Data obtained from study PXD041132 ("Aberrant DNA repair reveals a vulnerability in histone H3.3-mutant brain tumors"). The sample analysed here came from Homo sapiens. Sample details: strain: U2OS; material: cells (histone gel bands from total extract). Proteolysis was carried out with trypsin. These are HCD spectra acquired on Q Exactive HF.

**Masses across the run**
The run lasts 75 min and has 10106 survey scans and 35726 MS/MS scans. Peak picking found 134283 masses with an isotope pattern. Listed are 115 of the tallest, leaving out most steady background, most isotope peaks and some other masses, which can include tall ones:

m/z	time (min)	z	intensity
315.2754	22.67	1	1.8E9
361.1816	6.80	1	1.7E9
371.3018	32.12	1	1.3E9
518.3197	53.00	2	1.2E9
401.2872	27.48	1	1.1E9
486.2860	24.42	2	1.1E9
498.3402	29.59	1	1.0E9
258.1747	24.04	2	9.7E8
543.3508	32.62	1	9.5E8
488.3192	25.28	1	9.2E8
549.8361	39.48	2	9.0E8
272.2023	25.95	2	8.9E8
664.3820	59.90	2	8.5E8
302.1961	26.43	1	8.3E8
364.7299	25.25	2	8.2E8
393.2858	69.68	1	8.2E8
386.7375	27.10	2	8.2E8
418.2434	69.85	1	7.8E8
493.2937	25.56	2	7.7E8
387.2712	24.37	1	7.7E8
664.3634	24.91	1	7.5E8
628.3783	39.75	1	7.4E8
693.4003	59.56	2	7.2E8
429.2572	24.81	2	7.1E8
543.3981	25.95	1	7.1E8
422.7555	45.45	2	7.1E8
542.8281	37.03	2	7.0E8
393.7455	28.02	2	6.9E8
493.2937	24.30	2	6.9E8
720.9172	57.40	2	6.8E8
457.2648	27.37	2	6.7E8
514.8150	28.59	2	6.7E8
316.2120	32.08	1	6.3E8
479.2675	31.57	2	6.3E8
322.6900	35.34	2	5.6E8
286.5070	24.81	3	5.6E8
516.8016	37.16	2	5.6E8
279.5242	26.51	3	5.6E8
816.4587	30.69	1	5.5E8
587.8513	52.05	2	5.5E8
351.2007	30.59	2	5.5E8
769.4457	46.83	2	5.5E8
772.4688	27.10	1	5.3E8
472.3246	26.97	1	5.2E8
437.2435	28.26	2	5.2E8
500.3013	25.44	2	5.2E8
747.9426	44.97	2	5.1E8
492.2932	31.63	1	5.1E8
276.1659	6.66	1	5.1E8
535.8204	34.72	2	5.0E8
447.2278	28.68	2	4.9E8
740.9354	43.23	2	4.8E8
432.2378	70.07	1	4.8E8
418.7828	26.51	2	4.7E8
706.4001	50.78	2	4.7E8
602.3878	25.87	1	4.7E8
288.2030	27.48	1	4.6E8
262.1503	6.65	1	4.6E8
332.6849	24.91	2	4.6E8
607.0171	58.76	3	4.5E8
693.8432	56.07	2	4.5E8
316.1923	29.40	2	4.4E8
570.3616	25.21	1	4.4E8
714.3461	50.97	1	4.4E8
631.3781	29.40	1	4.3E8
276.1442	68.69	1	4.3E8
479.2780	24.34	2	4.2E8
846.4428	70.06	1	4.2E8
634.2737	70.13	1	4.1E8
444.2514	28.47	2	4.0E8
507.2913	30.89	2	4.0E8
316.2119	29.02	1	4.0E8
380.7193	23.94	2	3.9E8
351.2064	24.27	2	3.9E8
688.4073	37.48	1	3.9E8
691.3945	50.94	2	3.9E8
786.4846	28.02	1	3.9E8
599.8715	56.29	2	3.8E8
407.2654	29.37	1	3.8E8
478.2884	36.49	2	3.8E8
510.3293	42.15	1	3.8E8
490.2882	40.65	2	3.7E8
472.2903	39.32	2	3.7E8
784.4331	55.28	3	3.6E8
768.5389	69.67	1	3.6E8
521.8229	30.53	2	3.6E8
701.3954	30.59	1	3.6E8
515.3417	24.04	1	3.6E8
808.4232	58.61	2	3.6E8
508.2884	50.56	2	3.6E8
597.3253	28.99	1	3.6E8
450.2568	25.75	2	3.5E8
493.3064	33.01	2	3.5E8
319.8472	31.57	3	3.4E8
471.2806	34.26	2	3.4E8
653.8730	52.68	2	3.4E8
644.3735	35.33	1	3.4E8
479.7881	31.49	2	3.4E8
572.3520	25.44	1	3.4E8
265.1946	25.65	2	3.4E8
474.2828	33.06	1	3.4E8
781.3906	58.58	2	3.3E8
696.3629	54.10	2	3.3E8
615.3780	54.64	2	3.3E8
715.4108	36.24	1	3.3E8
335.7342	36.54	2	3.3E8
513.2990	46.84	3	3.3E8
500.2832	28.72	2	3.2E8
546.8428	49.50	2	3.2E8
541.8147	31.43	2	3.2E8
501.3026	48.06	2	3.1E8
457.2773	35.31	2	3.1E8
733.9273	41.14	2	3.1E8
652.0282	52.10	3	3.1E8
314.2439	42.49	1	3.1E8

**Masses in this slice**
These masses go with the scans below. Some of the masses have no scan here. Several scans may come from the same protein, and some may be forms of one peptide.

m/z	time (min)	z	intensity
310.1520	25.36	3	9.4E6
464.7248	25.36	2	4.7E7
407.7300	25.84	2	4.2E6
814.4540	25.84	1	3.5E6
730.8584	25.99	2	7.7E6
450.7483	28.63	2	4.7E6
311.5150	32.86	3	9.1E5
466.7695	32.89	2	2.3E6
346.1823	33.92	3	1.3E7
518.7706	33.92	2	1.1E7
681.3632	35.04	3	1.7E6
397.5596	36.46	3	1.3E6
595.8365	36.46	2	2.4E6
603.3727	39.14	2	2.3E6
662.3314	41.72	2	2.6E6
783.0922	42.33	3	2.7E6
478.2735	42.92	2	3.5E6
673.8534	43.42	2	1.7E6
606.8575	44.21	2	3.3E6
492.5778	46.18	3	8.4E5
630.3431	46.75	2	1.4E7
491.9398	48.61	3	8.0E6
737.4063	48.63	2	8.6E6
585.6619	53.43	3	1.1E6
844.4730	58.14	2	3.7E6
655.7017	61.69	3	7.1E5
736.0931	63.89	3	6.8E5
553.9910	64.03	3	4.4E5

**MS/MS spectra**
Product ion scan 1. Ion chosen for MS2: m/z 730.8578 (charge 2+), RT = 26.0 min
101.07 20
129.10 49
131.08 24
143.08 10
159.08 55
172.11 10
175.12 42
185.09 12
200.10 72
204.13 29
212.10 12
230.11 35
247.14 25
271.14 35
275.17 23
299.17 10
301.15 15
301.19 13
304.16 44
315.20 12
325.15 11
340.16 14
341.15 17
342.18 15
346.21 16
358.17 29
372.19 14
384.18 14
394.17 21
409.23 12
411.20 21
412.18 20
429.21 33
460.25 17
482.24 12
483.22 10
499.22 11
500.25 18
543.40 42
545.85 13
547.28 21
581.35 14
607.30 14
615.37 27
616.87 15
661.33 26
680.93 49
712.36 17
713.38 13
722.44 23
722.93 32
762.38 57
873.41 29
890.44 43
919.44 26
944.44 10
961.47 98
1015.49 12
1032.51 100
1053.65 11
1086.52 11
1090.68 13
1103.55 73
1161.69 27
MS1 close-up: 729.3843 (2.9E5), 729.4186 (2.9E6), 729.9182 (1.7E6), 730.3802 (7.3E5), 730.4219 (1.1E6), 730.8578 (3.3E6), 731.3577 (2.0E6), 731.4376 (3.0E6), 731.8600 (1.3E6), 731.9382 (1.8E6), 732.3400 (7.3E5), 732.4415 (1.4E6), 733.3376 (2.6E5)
Proposed sequence: SAAQAAAQTNSNAAGK
Confidence in the match: 99%
Alternatives: none found
Source protein: SERPINE1 mRNA-binding protein 1 (SERBP1, Q8NC51)
Peak assignments:
204.13 → y2
275.17 → y3
346.21 → y4
460.25 → y5
547.28 → y6
661.33 → y7
762.38 → y8
890.44 → y9
961.47 → y10
1032.51 → y11
1103.55 → y12
159.08 → b2
230.11 → b3
358.17 → b4
429.21 → b5
500.25 → b6
129.10 → y1-18
873.41 → y9-17
944.44 → y10-17
1015.49 → y11-17
1086.52 → y12-17
607.30 → y13-18^2
212.10 → b3-18
340.16 → b4-18
341.15 → b4-17
411.20 → b5-18
412.18 → b5-17
482.24 → b6-18
483.22 → b6-17
131.08 → a2
143.08 → int. AA
172.11 → int. AQ-28
200.10 → int. AQ
271.14 → int. AAQ
301.15 → int. AQT
342.18 → int. AAQA
372.19 → int. AAQT
101.07 → Imm-Q

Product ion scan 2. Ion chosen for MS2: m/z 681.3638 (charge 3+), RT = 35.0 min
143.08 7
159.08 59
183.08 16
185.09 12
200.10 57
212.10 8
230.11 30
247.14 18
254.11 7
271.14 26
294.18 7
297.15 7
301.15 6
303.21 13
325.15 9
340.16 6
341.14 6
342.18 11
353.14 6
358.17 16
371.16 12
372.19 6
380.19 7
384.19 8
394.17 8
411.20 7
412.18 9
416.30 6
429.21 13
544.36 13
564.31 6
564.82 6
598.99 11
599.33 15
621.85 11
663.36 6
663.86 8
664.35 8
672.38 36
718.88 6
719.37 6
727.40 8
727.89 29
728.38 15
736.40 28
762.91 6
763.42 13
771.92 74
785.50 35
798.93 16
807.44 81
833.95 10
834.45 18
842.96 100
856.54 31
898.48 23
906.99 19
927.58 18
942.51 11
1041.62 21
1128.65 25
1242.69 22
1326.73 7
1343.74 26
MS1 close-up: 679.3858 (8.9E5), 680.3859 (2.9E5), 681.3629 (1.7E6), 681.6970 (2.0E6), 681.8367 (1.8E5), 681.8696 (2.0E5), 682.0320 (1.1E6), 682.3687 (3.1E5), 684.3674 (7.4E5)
Relative to scan 1, the neutral mass is about 581.37 Da heavier. Shared peaks include scan 1's b2, b3, b4 and b5. Shifted by that mass: that scan's y2 to 785.50 (y6 here), y3 to 856.54 (y7 here), y4 to 927.58 (y8 here), y5 to 1041.62 (y9 here), y6 to 1128.65 (y10 here).
Proposed sequence: SAAQAAAQTNSNAAGK(+56.03)QLRK
Confidence in the match: 90%
Alternatives: none found
Source protein: SERPINE1 mRNA-binding protein 1 (SERBP1, Q8NC51)
Peak assignments:
303.21 → y2
416.30 → y3
544.36 → y4
785.50 → y6
856.54 → y7
927.58 → y8
1041.62 → y9
1128.65 → y10
564.82 → y10^2
1242.69 → y11
621.85 → y11^2
1343.74 → y12
672.38 → y12^2
736.40 → y13^2
771.92 → y14^2
807.44 → y15^2
842.96 → y16^2
906.99 → y17^2
942.51 → y18^2
159.08 → b2
230.11 → b3
358.17 → b4
429.21 → b5
663.86 → y12-17^2
727.40 → y13-18^2
727.89 → y13-17^2
763.42 → y14-17^2
798.93 → y15-17^2
833.95 → y16-18^2
834.45 → y16-17^2
898.48 → y17-17^2
212.10 → b3-18
340.16 → b4-18
341.14 → b4-17
411.20 → b5-18
412.18 → b5-17
143.08 → int. AA
200.10 → int. AQ
271.14 → int. AAQ
301.15 → int. AQT
342.18 → int. AAQA
372.19 → int. AAQT

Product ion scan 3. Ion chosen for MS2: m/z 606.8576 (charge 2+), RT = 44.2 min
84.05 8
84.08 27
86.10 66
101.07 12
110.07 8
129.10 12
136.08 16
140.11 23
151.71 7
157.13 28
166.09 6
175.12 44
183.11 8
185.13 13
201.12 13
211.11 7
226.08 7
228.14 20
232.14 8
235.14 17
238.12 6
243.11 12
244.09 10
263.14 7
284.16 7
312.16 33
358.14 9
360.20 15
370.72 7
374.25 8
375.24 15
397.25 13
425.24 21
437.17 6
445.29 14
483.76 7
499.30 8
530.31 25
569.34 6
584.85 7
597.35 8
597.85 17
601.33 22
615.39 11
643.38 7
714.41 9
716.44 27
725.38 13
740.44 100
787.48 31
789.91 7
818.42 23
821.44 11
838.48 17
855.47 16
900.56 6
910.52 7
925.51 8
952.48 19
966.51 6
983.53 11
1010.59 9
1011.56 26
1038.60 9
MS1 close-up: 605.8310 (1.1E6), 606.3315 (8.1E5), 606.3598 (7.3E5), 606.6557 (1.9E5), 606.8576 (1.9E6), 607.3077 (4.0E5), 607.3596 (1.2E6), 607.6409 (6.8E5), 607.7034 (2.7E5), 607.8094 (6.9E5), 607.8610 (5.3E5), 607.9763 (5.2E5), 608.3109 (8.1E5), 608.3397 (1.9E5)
Proposed sequence: AITGRIPESLR
Confidence in the match: 99%
Alternatives: none found
Source protein: C-terminal-binding protein 2 (CTBP2, P56545)
Peak assignments:
175.12 → y1
375.24 → y3
601.33 → y5
714.41 → y6
185.13 → b2
499.30 → b5
838.48 → b8
925.51 → b9
1038.60 → b10
910.52 → y8-17
1011.56 → y9-17
157.13 → a2
597.85 → p-18^2
84.05 → Imm-E-18
86.10 → Imm-L/I

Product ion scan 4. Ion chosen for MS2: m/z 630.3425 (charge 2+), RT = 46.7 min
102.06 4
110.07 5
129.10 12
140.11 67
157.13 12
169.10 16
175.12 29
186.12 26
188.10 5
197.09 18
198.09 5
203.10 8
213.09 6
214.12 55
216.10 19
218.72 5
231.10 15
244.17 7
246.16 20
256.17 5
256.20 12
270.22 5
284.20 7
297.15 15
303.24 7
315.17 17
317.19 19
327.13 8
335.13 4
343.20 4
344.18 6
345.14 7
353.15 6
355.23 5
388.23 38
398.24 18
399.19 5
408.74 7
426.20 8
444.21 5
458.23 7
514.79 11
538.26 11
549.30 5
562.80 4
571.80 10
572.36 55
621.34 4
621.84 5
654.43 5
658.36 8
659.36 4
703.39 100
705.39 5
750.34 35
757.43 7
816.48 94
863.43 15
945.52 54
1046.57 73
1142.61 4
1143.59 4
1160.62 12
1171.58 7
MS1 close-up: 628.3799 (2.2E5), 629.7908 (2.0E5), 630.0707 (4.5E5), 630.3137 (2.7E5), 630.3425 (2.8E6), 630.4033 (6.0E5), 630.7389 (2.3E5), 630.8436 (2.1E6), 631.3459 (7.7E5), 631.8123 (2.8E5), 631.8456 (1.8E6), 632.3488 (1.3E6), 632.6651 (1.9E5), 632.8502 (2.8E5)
Proposed sequence: VNTELMK(+56.03)AAAR
Confidence in the match: 90%
Alternatives: none found
Source protein: Tripeptidyl-peptidase 1 (TPP1, O14773)
Peak assignments:
175.12 → y1
246.16 → y2
317.19 → y3
388.23 → y4
572.36 → y5
703.39 → y6
816.48 → y7
408.74 → y7^2
945.52 → y8
1046.57 → y9
1160.62 → y10
214.12 → b2
315.17 → b3
444.21 → b4
514.79 → y9-18^2
1142.61 → y10-18
1143.59 → y10-17
571.80 → y10-18^2
197.09 → b2-17
297.15 → b3-18
426.20 → b4-18
186.12 → a2
621.34 → p-18^2
188.10 → int. NT-28
198.09 → int. NT-18
203.10 → int. TE-28
213.09 → int. TE-18
216.10 → int. NT
231.10 → int. TE
256.17 → int. K(+56.03)A
327.13 → int. NTE-18
344.18 → int. TEL
345.14 → int. NTE
398.24 → int. K(+56.03)AAA
458.23 → int. NTEL
102.06 → Imm-E
621.84 → p-18^2 iso1

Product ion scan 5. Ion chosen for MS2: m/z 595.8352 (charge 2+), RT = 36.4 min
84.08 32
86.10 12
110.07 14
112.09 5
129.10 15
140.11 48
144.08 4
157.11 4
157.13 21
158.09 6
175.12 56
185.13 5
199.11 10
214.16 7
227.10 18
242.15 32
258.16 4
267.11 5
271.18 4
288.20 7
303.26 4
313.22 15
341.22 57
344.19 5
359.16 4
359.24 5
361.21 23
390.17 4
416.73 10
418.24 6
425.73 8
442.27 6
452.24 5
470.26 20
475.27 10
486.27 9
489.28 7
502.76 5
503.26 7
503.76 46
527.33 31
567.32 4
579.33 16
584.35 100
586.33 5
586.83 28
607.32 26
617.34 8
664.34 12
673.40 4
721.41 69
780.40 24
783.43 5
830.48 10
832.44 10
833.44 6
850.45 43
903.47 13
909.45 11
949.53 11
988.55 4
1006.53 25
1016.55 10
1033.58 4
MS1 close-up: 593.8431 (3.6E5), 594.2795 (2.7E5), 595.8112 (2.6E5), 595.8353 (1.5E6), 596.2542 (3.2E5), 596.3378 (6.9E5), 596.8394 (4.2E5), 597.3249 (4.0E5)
Proposed sequence: K(+56.03)GVEHGPAAIR
Confidence in the match: 70%
Alternatives: (+56.03)-KGVEHGPAAIR 20%
Source protein: Arginase-2, mitochondrial (ARG2, P78540)
Peak assignments for the first candidate:
175.12 → y1
288.20 → y2
359.24 → y3
527.33 → y5
584.35 → y6
721.41 → y7
361.21 → y7^2
850.45 → y8
425.73 → y8^2
949.53 → y9
475.27 → y9^2
242.15 → b2
341.22 → b3
470.26 → b4
607.32 → b5
664.34 → b6
832.44 → b8
416.73 → b8^2
903.47 → b9
452.24 → b9^2
1016.55 → b10
157.11 → y1-18
158.09 → y1-17
271.18 → y2-17
567.32 → y6-17
833.44 → y8-17
157.13 → a1
214.16 → a2
313.22 → a3
442.27 → a4
579.33 → a5
988.55 → a10
586.83 → p-18^2
185.13 → int. AI
267.11 → int. EH
86.10 → Imm-L/I
110.07 → Imm-H
112.09 → Imm-R-17

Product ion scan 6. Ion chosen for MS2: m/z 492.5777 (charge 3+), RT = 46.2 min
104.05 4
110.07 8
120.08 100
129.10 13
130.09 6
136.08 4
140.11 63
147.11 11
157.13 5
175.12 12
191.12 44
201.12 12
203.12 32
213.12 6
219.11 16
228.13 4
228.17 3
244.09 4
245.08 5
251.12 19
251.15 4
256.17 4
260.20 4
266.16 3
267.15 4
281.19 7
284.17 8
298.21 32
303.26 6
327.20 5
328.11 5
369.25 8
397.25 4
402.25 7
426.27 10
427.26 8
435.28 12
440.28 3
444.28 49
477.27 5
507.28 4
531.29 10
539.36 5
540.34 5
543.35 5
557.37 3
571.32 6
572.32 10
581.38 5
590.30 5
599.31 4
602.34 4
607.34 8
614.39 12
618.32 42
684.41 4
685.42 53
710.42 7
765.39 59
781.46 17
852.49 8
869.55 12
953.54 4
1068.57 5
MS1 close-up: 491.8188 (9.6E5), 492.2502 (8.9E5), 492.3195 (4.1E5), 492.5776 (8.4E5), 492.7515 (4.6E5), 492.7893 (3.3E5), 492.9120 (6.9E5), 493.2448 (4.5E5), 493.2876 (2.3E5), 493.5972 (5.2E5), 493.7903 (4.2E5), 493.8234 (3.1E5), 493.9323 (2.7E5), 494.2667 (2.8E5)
Proposed sequence: FMEDTAAEK(+56.03)LHK
Confidence in the match: 75%
Alternatives: none found
Source protein: Aminoacylase-1 (ACY1, Q03154), if the peptide is right
Peak assignments:
147.11 → y1
284.17 → y2
397.25 → y3
581.38 → y4
710.42 → y5
781.46 → y6
852.49 → y7
953.54 → y8
477.27 → y8^2
1068.57 → y9
599.31 → y10^2
129.10 → y1-18
130.09 → y1-17
266.16 → y2-18
267.15 → y2-17
590.30 → y10-18^2
251.12 → a2
427.26 → int. EK(+56.03)L
104.05 → Imm-M
110.07 → Imm-H
120.08 → Imm-F

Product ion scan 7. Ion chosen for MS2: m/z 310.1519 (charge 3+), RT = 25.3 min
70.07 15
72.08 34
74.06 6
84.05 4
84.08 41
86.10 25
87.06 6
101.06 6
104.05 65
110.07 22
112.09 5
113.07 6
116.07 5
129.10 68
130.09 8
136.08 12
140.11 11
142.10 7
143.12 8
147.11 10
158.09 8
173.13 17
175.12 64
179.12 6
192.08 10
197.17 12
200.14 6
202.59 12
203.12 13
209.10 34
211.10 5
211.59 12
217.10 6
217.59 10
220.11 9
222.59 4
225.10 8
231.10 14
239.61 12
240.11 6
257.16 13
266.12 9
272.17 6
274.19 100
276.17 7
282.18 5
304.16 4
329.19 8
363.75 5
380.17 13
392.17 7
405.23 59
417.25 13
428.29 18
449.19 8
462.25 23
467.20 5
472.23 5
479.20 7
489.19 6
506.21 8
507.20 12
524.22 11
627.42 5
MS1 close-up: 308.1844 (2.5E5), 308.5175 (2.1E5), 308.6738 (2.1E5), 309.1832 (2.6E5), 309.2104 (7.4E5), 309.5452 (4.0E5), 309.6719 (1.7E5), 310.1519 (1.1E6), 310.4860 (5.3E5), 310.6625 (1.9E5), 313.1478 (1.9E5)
Proposed sequence: AHGNSGMVR
Confidence in the match: 99%
Alternatives: none found
Source protein: Large ribosomal subunit protein eL33 (RPL35A, P18077)
Peak assignments:
175.12 → y1
274.19 → y2
405.23 → y3
203.12 → y3^2
462.25 → y4
209.10 → b2
266.12 → b3
380.17 → b4
467.20 → b5
524.22 → b6
158.09 → y1-17
257.16 → y2-17
449.19 → b5-18
225.10 → b5-18^2
506.21 → b6-18
507.20 → b6-17
72.08 → Imm-V
87.06 → Imm-N
104.05 → Imm-M
110.07 → Imm-H
112.09 → Imm-R-17

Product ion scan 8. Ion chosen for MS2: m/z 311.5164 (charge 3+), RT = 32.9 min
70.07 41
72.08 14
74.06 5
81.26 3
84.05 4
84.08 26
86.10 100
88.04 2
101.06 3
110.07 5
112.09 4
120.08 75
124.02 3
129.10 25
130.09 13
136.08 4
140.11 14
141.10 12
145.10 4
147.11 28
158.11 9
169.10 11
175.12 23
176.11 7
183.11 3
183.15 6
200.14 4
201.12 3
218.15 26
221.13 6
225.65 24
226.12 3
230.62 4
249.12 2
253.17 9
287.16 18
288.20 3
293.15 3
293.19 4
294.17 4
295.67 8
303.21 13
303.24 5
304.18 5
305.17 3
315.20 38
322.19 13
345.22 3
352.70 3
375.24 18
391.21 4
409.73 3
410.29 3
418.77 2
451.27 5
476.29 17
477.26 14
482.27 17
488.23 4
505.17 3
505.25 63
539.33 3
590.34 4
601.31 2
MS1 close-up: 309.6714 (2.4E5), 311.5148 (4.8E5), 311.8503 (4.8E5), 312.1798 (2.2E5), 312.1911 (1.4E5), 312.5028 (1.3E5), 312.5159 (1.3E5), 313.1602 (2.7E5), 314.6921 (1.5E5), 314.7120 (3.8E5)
Proposed sequence: FRSNLPAK
Confidence in the match: 99%
Alternatives: none found
Source protein: Large ribosomal subunit protein eL33 (RPL35A, P18077)
Peak assignments:
147.11 → y1
74.06 → y1^2
218.15 → y2
315.20 → y3
158.11 → y3^2
304.18 → b2
391.21 → b3
505.25 → b4
129.10 → y1-18
130.09 → y1-17
200.14 → y2-18
201.12 → y2-17
488.23 → b4-17
601.31 → b5-17
477.26 → a4
141.10 → int. PA-28
169.10 → int. PA
70.07 → Imm-P
84.08 → Imm-K-17
86.10 → Imm-L/I
112.09 → Imm-R-17
120.08 → Imm-F

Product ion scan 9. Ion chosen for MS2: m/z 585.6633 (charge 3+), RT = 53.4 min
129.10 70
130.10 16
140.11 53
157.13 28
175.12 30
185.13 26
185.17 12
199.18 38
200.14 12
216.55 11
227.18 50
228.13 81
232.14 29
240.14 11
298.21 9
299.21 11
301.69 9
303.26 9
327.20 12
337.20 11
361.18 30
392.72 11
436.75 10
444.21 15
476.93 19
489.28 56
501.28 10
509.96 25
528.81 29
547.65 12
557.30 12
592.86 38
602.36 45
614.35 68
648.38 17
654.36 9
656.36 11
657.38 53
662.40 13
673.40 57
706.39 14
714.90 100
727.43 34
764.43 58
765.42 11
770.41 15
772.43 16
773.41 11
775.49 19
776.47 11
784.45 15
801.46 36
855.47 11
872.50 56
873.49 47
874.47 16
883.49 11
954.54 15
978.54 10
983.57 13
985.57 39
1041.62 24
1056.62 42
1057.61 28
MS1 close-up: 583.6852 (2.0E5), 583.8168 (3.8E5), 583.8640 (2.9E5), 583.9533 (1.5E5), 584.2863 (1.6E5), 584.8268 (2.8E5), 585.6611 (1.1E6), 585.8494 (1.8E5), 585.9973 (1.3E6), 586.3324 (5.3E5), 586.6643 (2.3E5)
Proposed sequence: GGLVDEKALAQALKEGR
Confidence in the match: 99%
Alternatives: none found
Source protein: C-terminal-binding protein 2 (CTBP2, P56545) (or a close relative)
Peak assignments:
175.12 → y1
232.14 → y2
361.18 → y3
489.28 → y4
602.36 → y5
301.69 → y5^2
673.40 → y6
337.20 → y6^2
801.46 → y7
872.50 → y8
436.75 → y8^2
985.57 → y9
1056.62 → y10
528.81 → y10^2
592.86 → y11^2
657.38 → y12^2
714.90 → y13^2
764.43 → y14^2
509.96 → y14^3
547.65 → y15^3
228.13 → b3
327.20 → b4
770.41 → b8
883.49 → b9
954.54 → b10
392.72 → y7-17^2
855.47 → y8-17
648.38 → y12-18^2
706.39 → y13-17^2
200.14 → a3
299.21 → a4
157.13 → int. AL-28
185.13 → int. AL
444.21 → int. DEKA

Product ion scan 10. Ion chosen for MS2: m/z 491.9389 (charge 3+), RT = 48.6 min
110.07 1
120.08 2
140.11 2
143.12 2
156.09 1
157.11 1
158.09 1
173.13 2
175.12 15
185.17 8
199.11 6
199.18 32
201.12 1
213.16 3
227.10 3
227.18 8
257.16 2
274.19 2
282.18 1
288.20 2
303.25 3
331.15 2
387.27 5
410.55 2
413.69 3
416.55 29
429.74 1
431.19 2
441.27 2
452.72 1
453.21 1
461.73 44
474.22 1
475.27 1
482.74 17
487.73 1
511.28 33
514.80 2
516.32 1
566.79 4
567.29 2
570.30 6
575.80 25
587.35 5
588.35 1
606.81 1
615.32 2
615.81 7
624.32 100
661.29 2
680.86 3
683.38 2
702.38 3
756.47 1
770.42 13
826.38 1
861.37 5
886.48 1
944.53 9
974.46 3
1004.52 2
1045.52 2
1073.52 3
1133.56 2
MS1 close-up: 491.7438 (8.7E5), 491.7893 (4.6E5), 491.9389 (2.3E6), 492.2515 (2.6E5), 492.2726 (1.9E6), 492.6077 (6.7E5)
Proposed sequence: LLPEYRDAEIVR
Confidence in the match: 99%
Alternatives: none found
Source protein: MYG1 exonuclease (MYG1, Q9HB07)
Peak assignments:
175.12 → y1
274.19 → y2
387.27 → y3
516.32 → y4
587.35 → y5
702.38 → y6
429.74 → y7^2
511.28 → y8^2
575.80 → y9^2
624.32 → y10^2
416.55 → y10^3
680.86 → y11^2
227.18 → b2
157.11 → y1-18
158.09 → y1-17
257.16 → y2-17
1004.52 → y8-17
1133.56 → y9-17
566.79 → y9-18^2
567.29 → y9-17^2
615.32 → y10-18^2
615.81 → y10-17^2
199.18 → a2
185.17 → int. IV-28
199.11 → int. PE-28
213.16 → int. IV
227.10 → int. PE

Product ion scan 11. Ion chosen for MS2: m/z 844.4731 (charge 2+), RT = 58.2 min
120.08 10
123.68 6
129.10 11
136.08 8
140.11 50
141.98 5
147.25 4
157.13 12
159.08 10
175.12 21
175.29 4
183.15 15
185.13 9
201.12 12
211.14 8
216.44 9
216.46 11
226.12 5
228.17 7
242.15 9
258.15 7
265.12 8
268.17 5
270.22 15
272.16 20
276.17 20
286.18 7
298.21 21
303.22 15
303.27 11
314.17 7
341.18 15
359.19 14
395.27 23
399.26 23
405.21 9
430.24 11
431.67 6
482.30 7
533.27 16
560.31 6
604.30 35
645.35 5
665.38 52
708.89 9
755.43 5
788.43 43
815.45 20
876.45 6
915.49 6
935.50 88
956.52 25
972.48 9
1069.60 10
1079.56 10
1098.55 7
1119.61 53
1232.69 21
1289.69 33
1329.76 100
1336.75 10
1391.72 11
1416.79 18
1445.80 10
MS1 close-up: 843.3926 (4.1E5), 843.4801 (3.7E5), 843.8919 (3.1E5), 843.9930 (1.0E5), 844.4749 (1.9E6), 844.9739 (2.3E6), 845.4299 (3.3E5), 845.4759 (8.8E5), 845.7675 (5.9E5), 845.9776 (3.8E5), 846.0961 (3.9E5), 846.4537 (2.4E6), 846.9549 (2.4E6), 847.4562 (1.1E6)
Proposed sequence: TGLSPLK(+56.03)FK(+56.03)AQETR
Confidence in the match: 90%
Alternatives: none found
Source protein: CDGSH iron-sulfur domain-containing protein 3, mitochondrial (CISD3, P0C7P0)
Peak assignments:
175.12 → y1
276.17 → y2
405.21 → y3
533.27 → y4
604.30 → y5
788.43 → y6
935.50 → y7
1119.61 → y8
560.31 → y8^2
1232.69 → y9
1329.76 → y10
665.38 → y10^2
1416.79 → y11
708.89 → y11^2
159.08 → b2
272.16 → b3
359.19 → b4
341.18 → b4-18
183.15 → int. PL-28
201.12 → int. LS
211.14 → int. PL
258.15 → int. GLS
270.22 → int. LK(+56.03)-28
298.21 → int. LK(+56.03)
395.27 → int. PLK(+56.03)
482.30 → int. SPLK(+56.03)
120.08 → Imm-F

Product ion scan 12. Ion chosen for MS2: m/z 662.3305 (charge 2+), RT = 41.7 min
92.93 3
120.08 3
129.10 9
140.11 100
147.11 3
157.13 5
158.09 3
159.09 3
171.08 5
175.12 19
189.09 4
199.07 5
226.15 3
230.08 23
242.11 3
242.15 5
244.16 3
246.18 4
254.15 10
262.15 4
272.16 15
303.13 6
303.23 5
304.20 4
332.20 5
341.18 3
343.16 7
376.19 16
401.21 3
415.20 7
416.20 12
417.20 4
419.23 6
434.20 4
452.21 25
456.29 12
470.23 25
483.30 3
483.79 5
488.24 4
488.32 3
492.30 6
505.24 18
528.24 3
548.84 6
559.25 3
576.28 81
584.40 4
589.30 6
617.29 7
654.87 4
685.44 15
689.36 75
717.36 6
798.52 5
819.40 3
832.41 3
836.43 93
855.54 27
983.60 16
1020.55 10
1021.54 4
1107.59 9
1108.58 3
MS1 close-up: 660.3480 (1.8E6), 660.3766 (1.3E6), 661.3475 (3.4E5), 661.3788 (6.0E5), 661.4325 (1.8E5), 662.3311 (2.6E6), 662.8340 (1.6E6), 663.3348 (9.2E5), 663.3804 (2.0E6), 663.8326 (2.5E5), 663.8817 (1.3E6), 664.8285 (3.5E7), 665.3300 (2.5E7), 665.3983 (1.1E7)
Proposed sequence: ESSK(+56.03)FIAENSR
Confidence in the match: 90%
Alternatives: none found
Source protein: Queuosine 5'-phosphate N-glycosylase/hydrolase (QNG1, Q5T6V5)
Peak assignments:
175.12 → y1
262.15 → y2
376.19 → y3
505.24 → y4
576.28 → y5
689.36 → y6
836.43 → y7
1020.55 → y8
1107.59 → y9
488.24 → b4
158.09 → y1-17
559.25 → y5-17
819.40 → y7-17
589.30 → y10-17^2
199.07 → b2-18
470.23 → b4-18
617.29 → b5-18
401.21 → b7-18^2
189.09 → a2
244.16 → int. SK(+56.03)-28
254.15 → int. SK(+56.03)-18
272.16 → int. SK(+56.03)
304.20 → int. K(+56.03)F-28
332.20 → int. K(+56.03)F
419.23 → int. SK(+56.03)F
120.08 → Imm-F

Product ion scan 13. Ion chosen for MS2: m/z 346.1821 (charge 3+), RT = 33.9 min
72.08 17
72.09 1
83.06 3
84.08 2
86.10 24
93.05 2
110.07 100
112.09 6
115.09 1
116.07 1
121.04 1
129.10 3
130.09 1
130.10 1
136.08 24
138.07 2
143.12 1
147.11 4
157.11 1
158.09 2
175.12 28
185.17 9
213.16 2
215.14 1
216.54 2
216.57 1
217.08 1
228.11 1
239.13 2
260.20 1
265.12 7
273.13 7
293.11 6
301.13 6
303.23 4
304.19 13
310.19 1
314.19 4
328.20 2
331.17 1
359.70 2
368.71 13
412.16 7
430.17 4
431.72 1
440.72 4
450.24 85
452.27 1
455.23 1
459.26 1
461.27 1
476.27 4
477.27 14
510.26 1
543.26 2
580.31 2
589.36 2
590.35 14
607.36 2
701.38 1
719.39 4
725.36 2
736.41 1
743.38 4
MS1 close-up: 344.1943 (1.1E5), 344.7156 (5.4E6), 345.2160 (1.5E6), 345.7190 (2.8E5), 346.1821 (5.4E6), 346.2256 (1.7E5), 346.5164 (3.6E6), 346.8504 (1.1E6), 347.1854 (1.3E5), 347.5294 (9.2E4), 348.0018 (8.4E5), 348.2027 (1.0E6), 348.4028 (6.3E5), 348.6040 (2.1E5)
Proposed sequence: HYELYRR
Confidence in the match: 99%
Alternatives: none found
Source protein: Septin-10 (SEPTIN10, Q9P0V9) (or a close relative)
Peak assignments:
175.12 → y1
607.36 → y4
304.19 → y4^2
736.41 → y5
368.71 → y5^2
450.24 → y6^2
301.13 → b2
430.17 → b3
543.26 → b4
431.72 → b6^2
157.11 → y1-18
158.09 → y1-17
314.19 → y2-17
476.27 → y3-18
239.13 → y3-17^2
589.36 → y4-18
719.39 → y5-17
359.70 → y5-18^2
412.16 → b3-18
273.13 → a2
265.12 → int. YE-28
293.11 → int. YE
86.10 → Imm-L/I
110.07 → Imm-H
112.09 → Imm-R-17
136.08 → Imm-Y

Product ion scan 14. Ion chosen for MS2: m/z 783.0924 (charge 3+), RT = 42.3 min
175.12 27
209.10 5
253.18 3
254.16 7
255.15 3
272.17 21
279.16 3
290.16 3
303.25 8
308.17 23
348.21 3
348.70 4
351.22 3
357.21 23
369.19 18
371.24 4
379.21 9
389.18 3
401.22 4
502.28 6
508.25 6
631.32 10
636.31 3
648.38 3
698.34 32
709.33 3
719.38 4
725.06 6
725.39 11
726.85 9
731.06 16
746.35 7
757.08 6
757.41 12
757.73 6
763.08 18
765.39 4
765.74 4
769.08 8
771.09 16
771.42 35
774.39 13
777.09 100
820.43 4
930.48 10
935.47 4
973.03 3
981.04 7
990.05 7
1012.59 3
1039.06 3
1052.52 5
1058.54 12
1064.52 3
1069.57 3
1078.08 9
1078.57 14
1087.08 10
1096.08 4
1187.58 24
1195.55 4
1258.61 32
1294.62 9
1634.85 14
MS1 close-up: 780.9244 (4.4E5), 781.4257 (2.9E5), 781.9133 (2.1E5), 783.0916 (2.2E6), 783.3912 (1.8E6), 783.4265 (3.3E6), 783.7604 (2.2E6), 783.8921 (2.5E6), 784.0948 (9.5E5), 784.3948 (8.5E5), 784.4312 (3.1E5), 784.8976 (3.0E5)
Proposed sequence: RPDQQLQGEGK(+56.03)IIDRRPER
Confidence in the match: 35%
Alternatives: none found
Source protein: SERPINE1 mRNA-binding protein 1 (SERBP1, Q8NC51), if the peptide is right
Peak assignments:
175.12 → y1
401.22 → y3
279.16 → y4^2
357.21 → y5^2
648.38 → y10^2
990.05 → y16^2
1096.08 → y18^2
731.06 → y18^3
254.16 → b2
369.19 → b3
1052.52 → b9
1634.85 → b14
1087.08 → b18^2
348.21 → y5-18^2
348.70 → y5-17^2
981.04 → y16-18^2
1078.08 → b18-18^2
1078.57 → b18-17^2
777.09 → p-18^3

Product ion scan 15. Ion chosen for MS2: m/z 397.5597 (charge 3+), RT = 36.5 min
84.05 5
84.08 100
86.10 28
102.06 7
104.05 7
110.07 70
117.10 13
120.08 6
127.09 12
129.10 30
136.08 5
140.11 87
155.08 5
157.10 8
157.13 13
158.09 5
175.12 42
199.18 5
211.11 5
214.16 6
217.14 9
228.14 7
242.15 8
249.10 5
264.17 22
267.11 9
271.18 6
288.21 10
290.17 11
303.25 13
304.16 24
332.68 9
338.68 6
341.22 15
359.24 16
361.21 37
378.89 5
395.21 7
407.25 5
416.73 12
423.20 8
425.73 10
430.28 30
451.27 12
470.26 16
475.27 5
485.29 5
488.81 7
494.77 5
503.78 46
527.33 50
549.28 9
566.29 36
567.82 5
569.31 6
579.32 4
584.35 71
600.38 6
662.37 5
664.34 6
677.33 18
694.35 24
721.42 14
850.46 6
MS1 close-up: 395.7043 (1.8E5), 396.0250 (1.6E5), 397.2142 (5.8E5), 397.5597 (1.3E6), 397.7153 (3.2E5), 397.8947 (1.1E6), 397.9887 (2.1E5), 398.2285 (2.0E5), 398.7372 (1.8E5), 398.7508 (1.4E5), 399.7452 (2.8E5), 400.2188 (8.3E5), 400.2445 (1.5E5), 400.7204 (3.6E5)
Proposed sequence: (+56.03)-KGVEHGPAAIR
Confidence in the match: 75%
Alternatives: K(+56.03)GVEHGPAAIR 10%
Source protein: Arginase-2, mitochondrial (ARG2, P78540)
Peak assignments for the first candidate:
175.12 → y1
288.21 → y2
359.24 → y3
430.28 → y4
527.33 → y5
264.17 → y5^2
584.35 → y6
721.42 → y7
361.21 → y7^2
850.46 → y8
425.73 → y8^2
475.27 → y9^2
503.78 → y10^2
242.15 → b2
341.22 → b3
470.26 → b4
304.16 → b5^2
664.34 → b6
332.68 → b6^2
416.73 → b8^2
158.09 → y1-17
271.18 → y2-17
494.77 → y10-18^2
157.13 → a1
214.16 → a2
127.09 → int. GP-28
129.10 → int. GV-28
155.08 → int. GP
157.10 → int. GV
249.10 → int. EH-18
267.11 → int. EH
423.20 → int. GVEH
84.05 → Imm-E-18
84.08 → Imm-K-17
86.10 → Imm-L/I
102.06 → Imm-E
110.07 → Imm-H

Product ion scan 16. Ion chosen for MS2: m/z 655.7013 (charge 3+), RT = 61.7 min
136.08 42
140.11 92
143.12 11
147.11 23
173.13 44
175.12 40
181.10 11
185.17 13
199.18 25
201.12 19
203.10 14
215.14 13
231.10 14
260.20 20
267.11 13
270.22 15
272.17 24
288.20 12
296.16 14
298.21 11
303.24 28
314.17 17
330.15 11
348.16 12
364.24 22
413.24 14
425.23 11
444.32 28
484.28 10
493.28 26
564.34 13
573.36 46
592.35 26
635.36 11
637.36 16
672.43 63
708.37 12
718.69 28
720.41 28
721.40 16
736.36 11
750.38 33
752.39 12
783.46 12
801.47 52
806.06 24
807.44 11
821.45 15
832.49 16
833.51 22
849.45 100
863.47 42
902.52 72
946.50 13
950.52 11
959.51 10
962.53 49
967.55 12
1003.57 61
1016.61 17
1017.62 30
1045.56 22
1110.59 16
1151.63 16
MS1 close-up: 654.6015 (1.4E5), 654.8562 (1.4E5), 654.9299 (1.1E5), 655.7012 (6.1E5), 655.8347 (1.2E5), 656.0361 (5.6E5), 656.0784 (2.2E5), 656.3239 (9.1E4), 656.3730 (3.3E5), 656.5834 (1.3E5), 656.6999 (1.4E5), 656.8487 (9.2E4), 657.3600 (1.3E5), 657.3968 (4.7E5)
Proposed sequence: LLHEVQELTTEVEK(+56.03)IK
Confidence in the match: 90%
Alternatives: none found
Source protein: Dynactin subunit 2 (DCTN2, Q13561)
Peak assignments:
147.11 → y1
260.20 → y2
444.32 → y3
573.36 → y4
672.43 → y5
801.47 → y6
902.52 → y7
1003.57 → y8
364.24 → b3
493.28 → b4
592.35 → b5
720.41 → b6
849.45 → b7
425.23 → b7^2
962.53 → b8
783.46 → y6-18
1045.56 → b9-18
752.39 → b13-18^2
199.18 → a2
821.45 → a7
203.10 → int. TT
215.14 → int. LT
231.10 → int. TE
267.11 → int. HE
270.22 → int. K(+56.03)I-28
296.16 → int. EK(+56.03)-18
298.21 → int. K(+56.03)I
314.17 → int. EK(+56.03)
413.24 → int. VEK(+56.03)

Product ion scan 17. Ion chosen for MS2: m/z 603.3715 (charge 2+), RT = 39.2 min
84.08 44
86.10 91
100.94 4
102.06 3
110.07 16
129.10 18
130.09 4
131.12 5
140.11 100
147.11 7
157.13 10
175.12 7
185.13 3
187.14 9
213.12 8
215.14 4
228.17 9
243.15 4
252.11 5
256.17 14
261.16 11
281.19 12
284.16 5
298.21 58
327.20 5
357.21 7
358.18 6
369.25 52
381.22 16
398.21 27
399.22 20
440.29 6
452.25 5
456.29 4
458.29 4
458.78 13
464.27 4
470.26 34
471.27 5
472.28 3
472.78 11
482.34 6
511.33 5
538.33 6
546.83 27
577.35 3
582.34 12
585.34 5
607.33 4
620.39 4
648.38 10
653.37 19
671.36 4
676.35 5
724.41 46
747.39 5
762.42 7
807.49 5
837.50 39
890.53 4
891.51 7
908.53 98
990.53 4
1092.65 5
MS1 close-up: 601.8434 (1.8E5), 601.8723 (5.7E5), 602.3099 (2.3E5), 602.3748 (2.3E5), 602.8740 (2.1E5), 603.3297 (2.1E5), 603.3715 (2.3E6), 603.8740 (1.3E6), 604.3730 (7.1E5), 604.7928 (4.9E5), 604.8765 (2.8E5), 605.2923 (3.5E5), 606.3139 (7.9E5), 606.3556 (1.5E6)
Proposed sequence: IK(+56.03)AIAAK(+56.03)HNK
Confidence in the match: 90%
Alternatives: none found
Source protein: Aldo-keto reductase family 1 member B1 (AKR1B1, P15121)
Peak assignments:
147.11 → y1
261.16 → y2
398.21 → y3
582.34 → y4
653.37 → y5
724.41 → y6
837.50 → y7
908.53 → y8
1092.65 → y9
546.83 → y9^2
298.21 → b2
369.25 → b3
129.10 → y1-18
130.09 → y1-17
243.15 → y2-18
891.51 → y8-17
281.19 → b2-17
157.13 → int. AI-28
185.13 → int. AI
228.17 → int. K(+56.03)A-28
252.11 → int. HN
256.17 → int. K(+56.03)A
327.20 → int. AAK(+56.03)
440.29 → int. K(+56.03)AIA
464.27 → int. AAK(+56.03)H
84.08 → Imm-K-17
86.10 → Imm-L/I
110.07 → Imm-H

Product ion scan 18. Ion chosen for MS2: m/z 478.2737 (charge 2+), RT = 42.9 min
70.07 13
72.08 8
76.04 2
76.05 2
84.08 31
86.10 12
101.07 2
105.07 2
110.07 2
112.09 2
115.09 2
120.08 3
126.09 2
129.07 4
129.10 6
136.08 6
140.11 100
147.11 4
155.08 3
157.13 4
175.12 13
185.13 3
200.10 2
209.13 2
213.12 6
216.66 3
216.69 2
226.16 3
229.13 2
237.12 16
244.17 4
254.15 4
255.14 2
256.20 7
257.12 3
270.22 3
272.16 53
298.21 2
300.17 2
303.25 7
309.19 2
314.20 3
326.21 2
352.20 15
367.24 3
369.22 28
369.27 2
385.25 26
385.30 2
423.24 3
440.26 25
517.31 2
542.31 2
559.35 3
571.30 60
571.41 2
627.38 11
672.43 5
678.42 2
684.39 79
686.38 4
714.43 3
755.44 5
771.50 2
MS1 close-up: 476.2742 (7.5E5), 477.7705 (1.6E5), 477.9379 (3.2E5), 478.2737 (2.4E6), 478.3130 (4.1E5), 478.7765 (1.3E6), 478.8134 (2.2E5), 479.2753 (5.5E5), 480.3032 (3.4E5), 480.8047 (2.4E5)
Proposed sequence: SK(+56.03)LMAPPR
Confidence in the match: 90%
Alternatives: none found
Source protein: MYG1 exonuclease (MYG1, Q9HB07)
Peak assignments:
175.12 → y1
369.22 → y3
440.26 → y4
571.30 → y5
272.16 → b2
385.25 → b3
255.14 → y2-17
352.20 → y3-17
423.24 → y4-17
254.15 → b2-18
367.24 → b3-18
244.17 → a2
270.22 → int. K(+56.03)L-28
298.21 → int. K(+56.03)L
70.07 → Imm-P
86.10 → Imm-L/I
112.09 → Imm-R-17

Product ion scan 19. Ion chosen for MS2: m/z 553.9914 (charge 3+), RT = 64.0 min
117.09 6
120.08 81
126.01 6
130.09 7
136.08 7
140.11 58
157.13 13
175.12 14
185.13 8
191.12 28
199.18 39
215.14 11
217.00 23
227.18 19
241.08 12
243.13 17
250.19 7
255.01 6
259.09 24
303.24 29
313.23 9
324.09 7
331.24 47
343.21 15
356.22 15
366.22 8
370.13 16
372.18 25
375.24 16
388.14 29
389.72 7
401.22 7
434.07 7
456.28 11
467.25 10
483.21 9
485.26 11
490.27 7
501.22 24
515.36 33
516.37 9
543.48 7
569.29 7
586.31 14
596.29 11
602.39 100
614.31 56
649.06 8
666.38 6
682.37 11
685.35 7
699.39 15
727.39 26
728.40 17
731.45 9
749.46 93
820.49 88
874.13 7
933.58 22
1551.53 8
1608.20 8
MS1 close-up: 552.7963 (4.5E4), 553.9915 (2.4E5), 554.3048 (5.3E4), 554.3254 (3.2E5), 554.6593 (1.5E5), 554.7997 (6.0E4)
Proposed sequence: LLEEEIIAFSK(+56.03)K(+56.03)K
Confidence in the match: 90%
Alternatives: none found
Source protein: Septin-10 (SEPTIN10, Q9P0V9)
Peak assignments:
331.24 → y2
515.36 → y3
602.39 → y4
749.46 → y5
375.24 → y5^2
820.49 → y6
933.58 → y7
227.18 → b2
356.22 → b3
485.26 → b4
614.31 → b5
727.39 → b6
130.09 → y1-17
313.23 → y2-18
731.45 → y5-18
467.25 → b4-18
596.29 → b5-18
199.18 → a2
586.31 → a5
699.39 → a6
157.13 → int. IA-28
185.13 → int. IA
215.14 → int. LE-28
241.08 → int. EE-18
243.13 → int. LE
259.09 → int. EE
370.13 → int. EEE-18
372.18 → int. LEE
388.14 → int. EEE
456.28 → int. SK(+56.03)K(+56.03)
501.22 → int. LEEE
120.08 → Imm-F

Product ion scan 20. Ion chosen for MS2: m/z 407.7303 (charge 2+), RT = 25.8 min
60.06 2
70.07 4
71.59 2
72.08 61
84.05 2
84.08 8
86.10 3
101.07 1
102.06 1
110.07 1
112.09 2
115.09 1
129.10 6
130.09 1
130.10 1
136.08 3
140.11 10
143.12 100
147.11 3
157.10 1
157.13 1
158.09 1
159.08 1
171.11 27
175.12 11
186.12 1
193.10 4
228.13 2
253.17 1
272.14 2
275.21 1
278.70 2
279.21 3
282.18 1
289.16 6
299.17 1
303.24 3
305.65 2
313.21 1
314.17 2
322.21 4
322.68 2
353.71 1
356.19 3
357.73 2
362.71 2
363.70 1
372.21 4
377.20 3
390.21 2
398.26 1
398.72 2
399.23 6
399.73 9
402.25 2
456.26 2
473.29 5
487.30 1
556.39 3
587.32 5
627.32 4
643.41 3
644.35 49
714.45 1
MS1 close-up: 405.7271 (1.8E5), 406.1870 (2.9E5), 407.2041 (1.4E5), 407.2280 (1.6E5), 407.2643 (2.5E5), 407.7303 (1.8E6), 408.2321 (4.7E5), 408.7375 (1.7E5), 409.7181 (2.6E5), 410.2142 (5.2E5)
Proposed sequence: AVGNK(+56.03)NR
Confidence in the match: 90%
Alternatives: none found
Source protein: ATP-dependent RNA helicase A (DHX9, Q08211)
Peak assignments:
175.12 → y1
289.16 → y2
473.29 → y3
587.32 → y4
644.35 → y5
322.68 → y5^2
372.21 → y6^2
171.11 → b2
228.13 → b3
158.09 → y1-17
272.14 → y2-17
456.26 → y3-17
627.32 → y5-17
314.17 → y5-17^2
363.70 → y6-17^2
143.12 → a2
398.72 → p-18^2
129.10 → int. VG-28
157.10 → int. VG
299.17 → int. NK(+56.03)
356.19 → int. GNK(+56.03)
72.08 → Imm-V
112.09 → Imm-R-17

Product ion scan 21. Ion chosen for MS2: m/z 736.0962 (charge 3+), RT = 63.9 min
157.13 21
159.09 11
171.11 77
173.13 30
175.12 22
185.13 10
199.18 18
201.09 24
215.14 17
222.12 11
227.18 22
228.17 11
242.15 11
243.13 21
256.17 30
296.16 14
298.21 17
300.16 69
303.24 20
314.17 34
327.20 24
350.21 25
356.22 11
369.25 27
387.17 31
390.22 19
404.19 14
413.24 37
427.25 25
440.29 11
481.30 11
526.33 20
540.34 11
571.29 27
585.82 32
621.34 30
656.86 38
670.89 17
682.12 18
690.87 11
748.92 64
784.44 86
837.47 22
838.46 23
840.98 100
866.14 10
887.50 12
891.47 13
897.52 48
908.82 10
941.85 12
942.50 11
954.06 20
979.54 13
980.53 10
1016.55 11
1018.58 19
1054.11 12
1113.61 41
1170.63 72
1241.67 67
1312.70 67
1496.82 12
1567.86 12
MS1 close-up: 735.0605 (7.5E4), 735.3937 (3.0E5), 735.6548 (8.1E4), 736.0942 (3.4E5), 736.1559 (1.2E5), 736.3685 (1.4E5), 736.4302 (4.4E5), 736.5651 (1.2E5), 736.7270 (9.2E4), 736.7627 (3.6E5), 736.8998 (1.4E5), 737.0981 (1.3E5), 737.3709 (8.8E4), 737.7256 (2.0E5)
Proposed sequence: VAELLLAK(+56.03)AAGPELRVEGWK
Confidence in the match: 90%
Alternatives: none found
Source protein: Queuosine 5'-phosphate N-glycosylase/hydrolase (QNG1, Q5T6V5)
Peak assignments:
390.22 → y3
887.50 → y7
1016.55 → y8
1113.61 → y9
1170.63 → y10
585.82 → y10^2
1241.67 → y11
621.34 → y11^2
1312.70 → y12
656.86 → y12^2
1496.82 → y13
748.92 → y13^2
1567.86 → y14
784.44 → y14^2
840.98 → y15^2
897.52 → y16^2
954.06 → y17^2
1018.58 → y18^2
1054.11 → y19^2
171.11 → b2
300.16 → b3
413.24 → b4
526.33 → b5
157.13 → int. LA-28
185.13 → int. LA
199.18 → int. LL-28
201.09 → int. AE
215.14 → int. EL-28
227.18 → int. LL
228.17 → int. AK(+56.03)-28
243.13 → int. EL
256.17 → int. AK(+56.03)
296.16 → int. AEL-18
298.21 → int. LLA
314.17 → int. AEL
327.20 → int. AK(+56.03)A
356.22 → int. ELL
369.25 → int. LAK(+56.03)
427.25 → int. AELL
440.29 → int. LAK(+56.03)A
159.09 → Imm-W

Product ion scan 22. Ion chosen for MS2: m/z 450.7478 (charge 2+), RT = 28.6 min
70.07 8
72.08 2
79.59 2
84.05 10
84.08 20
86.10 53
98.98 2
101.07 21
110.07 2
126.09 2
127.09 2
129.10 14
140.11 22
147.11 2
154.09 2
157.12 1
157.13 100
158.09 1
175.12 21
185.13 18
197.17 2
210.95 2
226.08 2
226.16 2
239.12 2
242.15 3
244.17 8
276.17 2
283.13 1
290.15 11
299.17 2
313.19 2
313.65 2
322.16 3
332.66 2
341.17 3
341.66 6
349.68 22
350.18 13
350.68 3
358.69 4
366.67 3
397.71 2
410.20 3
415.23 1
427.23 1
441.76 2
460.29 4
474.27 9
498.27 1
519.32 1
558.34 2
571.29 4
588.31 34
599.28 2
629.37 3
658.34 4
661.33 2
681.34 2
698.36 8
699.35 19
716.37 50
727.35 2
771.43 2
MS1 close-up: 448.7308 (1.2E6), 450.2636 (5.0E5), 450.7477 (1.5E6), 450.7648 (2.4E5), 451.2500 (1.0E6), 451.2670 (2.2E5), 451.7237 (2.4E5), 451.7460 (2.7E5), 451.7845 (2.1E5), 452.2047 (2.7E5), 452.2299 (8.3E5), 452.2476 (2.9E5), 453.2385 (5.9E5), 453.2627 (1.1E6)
Proposed sequence: AIQNK(+56.03)DR
Confidence in the match: 90%
Alternatives: none found
Source protein: SERPINE1 mRNA-binding protein 1 (SERBP1, Q8NC51)
Peak assignments:
175.12 → y1
290.15 → y2
474.27 → y3
588.31 → y4
716.37 → y5
358.69 → y5^2
415.23 → y6^2
185.13 → b2
313.19 → b3
427.23 → b4
158.09 → y1-17
571.29 → y4-17
698.36 → y5-18
699.35 → y5-17
349.68 → y5-18^2
350.18 → y5-17^2
410.20 → b4-17
157.13 → a2
242.15 → int. IQ
299.17 → int. NK(+56.03)
84.05 → Imm-Q-17
86.10 → Imm-L/I
101.07 → Imm-Q

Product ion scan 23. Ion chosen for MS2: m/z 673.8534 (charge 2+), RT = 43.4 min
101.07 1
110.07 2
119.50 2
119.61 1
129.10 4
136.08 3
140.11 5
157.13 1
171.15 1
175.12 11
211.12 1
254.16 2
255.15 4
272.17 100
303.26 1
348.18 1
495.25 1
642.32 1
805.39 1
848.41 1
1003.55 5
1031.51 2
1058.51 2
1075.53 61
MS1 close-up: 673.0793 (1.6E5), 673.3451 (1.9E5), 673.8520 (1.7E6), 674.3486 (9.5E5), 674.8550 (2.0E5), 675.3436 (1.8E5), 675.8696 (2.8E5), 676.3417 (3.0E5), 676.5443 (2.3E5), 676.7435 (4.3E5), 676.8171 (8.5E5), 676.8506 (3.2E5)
Proposed sequence: ARHFFTVTDPR
Confidence in the match: 60%
Alternatives: none found
Source protein: Sideroflexin-3 (SFXN3, Q9BWM7), if the peptide is right
Peak assignments:
175.12 → y1
272.17 → y2
1075.53 → b9
254.16 → y2-18
255.15 → y2-17
211.12 → b2-17
348.18 → b3-17
495.25 → b4-17
642.32 → b5-17
1058.51 → b9-17
110.07 → Imm-H

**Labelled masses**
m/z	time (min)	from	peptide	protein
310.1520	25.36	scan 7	AHGNSGMVR	RPL35A
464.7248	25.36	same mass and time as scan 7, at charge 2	AHGNSGMVR	RPL35A
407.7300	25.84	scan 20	AVGNK(+56.03)NR	DHX9
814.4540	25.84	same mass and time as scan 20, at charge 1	AVGNK(+56.03)NR	DHX9
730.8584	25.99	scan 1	SAAQAAAQTNSNAAGK	SERBP1
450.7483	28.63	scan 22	AIQNK(+56.03)DR	SERBP1
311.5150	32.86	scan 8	FRSNLPAK	RPL35A
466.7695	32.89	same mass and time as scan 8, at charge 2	FRSNLPAK	RPL35A
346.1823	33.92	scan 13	HYELYRR	SEPTIN10 (or a close relative)
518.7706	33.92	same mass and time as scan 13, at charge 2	HYELYRR	SEPTIN10 (or a close relative)
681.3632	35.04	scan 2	SAAQAAAQTNSNAAGK(+56.03)QLRK	SERBP1
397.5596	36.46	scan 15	(+56.03)-KGVEHGPAAIR (site uncertain)	ARG2
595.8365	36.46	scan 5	K(+56.03)GVEHGPAAIR (site uncertain)	ARG2
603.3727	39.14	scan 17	IK(+56.03)AIAAK(+56.03)HNK	AKR1B1
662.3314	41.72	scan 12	ESSK(+56.03)FIAENSR	QNG1
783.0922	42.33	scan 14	RPDQQLQGEGK(+56.03)IIDRRPER (only a guess)	SERBP1, if the peptide is right
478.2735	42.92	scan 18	SK(+56.03)LMAPPR	MYG1
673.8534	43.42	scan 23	ARHFFTVTDPR (uncertain)	SFXN3, if the peptide is right
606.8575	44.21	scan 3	AITGRIPESLR	CTBP2
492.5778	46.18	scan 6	FMEDTAAEK(+56.03)LHK (uncertain)	ACY1, if the peptide is right
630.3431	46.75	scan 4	VNTELMK(+56.03)AAAR	TPP1
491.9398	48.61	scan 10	LLPEYRDAEIVR	MYG1
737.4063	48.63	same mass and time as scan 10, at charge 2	LLPEYRDAEIVR	MYG1
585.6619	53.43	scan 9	GGLVDEKALAQALKEGR	CTBP2 (or a close relative)
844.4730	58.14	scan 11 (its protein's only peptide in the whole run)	TGLSPLK(+56.03)FK(+56.03)AQETR	CISD3 (rests on one peptide)
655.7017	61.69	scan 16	LLHEVQELTTEVEK(+56.03)IK	DCTN2
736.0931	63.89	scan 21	VAELLLAK(+56.03)AAGPELRVEGWK	QNG1
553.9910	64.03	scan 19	LLEEEIIAFSK(+56.03)K(+56.03)K	SEPTIN10

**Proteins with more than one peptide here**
- Scans 1, 2 and 22: 3 peptides of SERPINE1 mRNA-binding protein 1 (SERBP1, Q8NC51). These scans cover residues 53-72 and 295-301 of its 408 residues. Scan 14 may belong here too.
- Scans 3 and 9: 2 peptides of C-terminal-binding protein 2 (CTBP2, P56545). These scans cover residues 273-289 and 344-354 of its 445 residues. 1 of the peptides could also come from a close relative.
- Scans 7 and 8: 2 peptides of Large ribosomal subunit protein eL33 (RPL35A, P18077). These scans cover residues 77-85 and 88-95 of its 110 residues.
- Scans 10 and 18: 2 peptides of MYG1 exonuclease (MYG1, Q9HB07). These scans cover residues 39-46 and 67-78 of its 376 residues.
- Scans 12 and 21: 2 peptides of Queuosine 5'-phosphate N-glycosylase/hydrolase (QNG1, Q5T6V5). These scans cover residues 9-19 and 31-50 of its 341 residues.
- Scans 13 and 19: 2 peptides of Septin-10 (SEPTIN10, Q9P0V9). These scans cover residues 318-324 and 412-424 of its 454 residues. 1 of the peptides could also come from a close relative.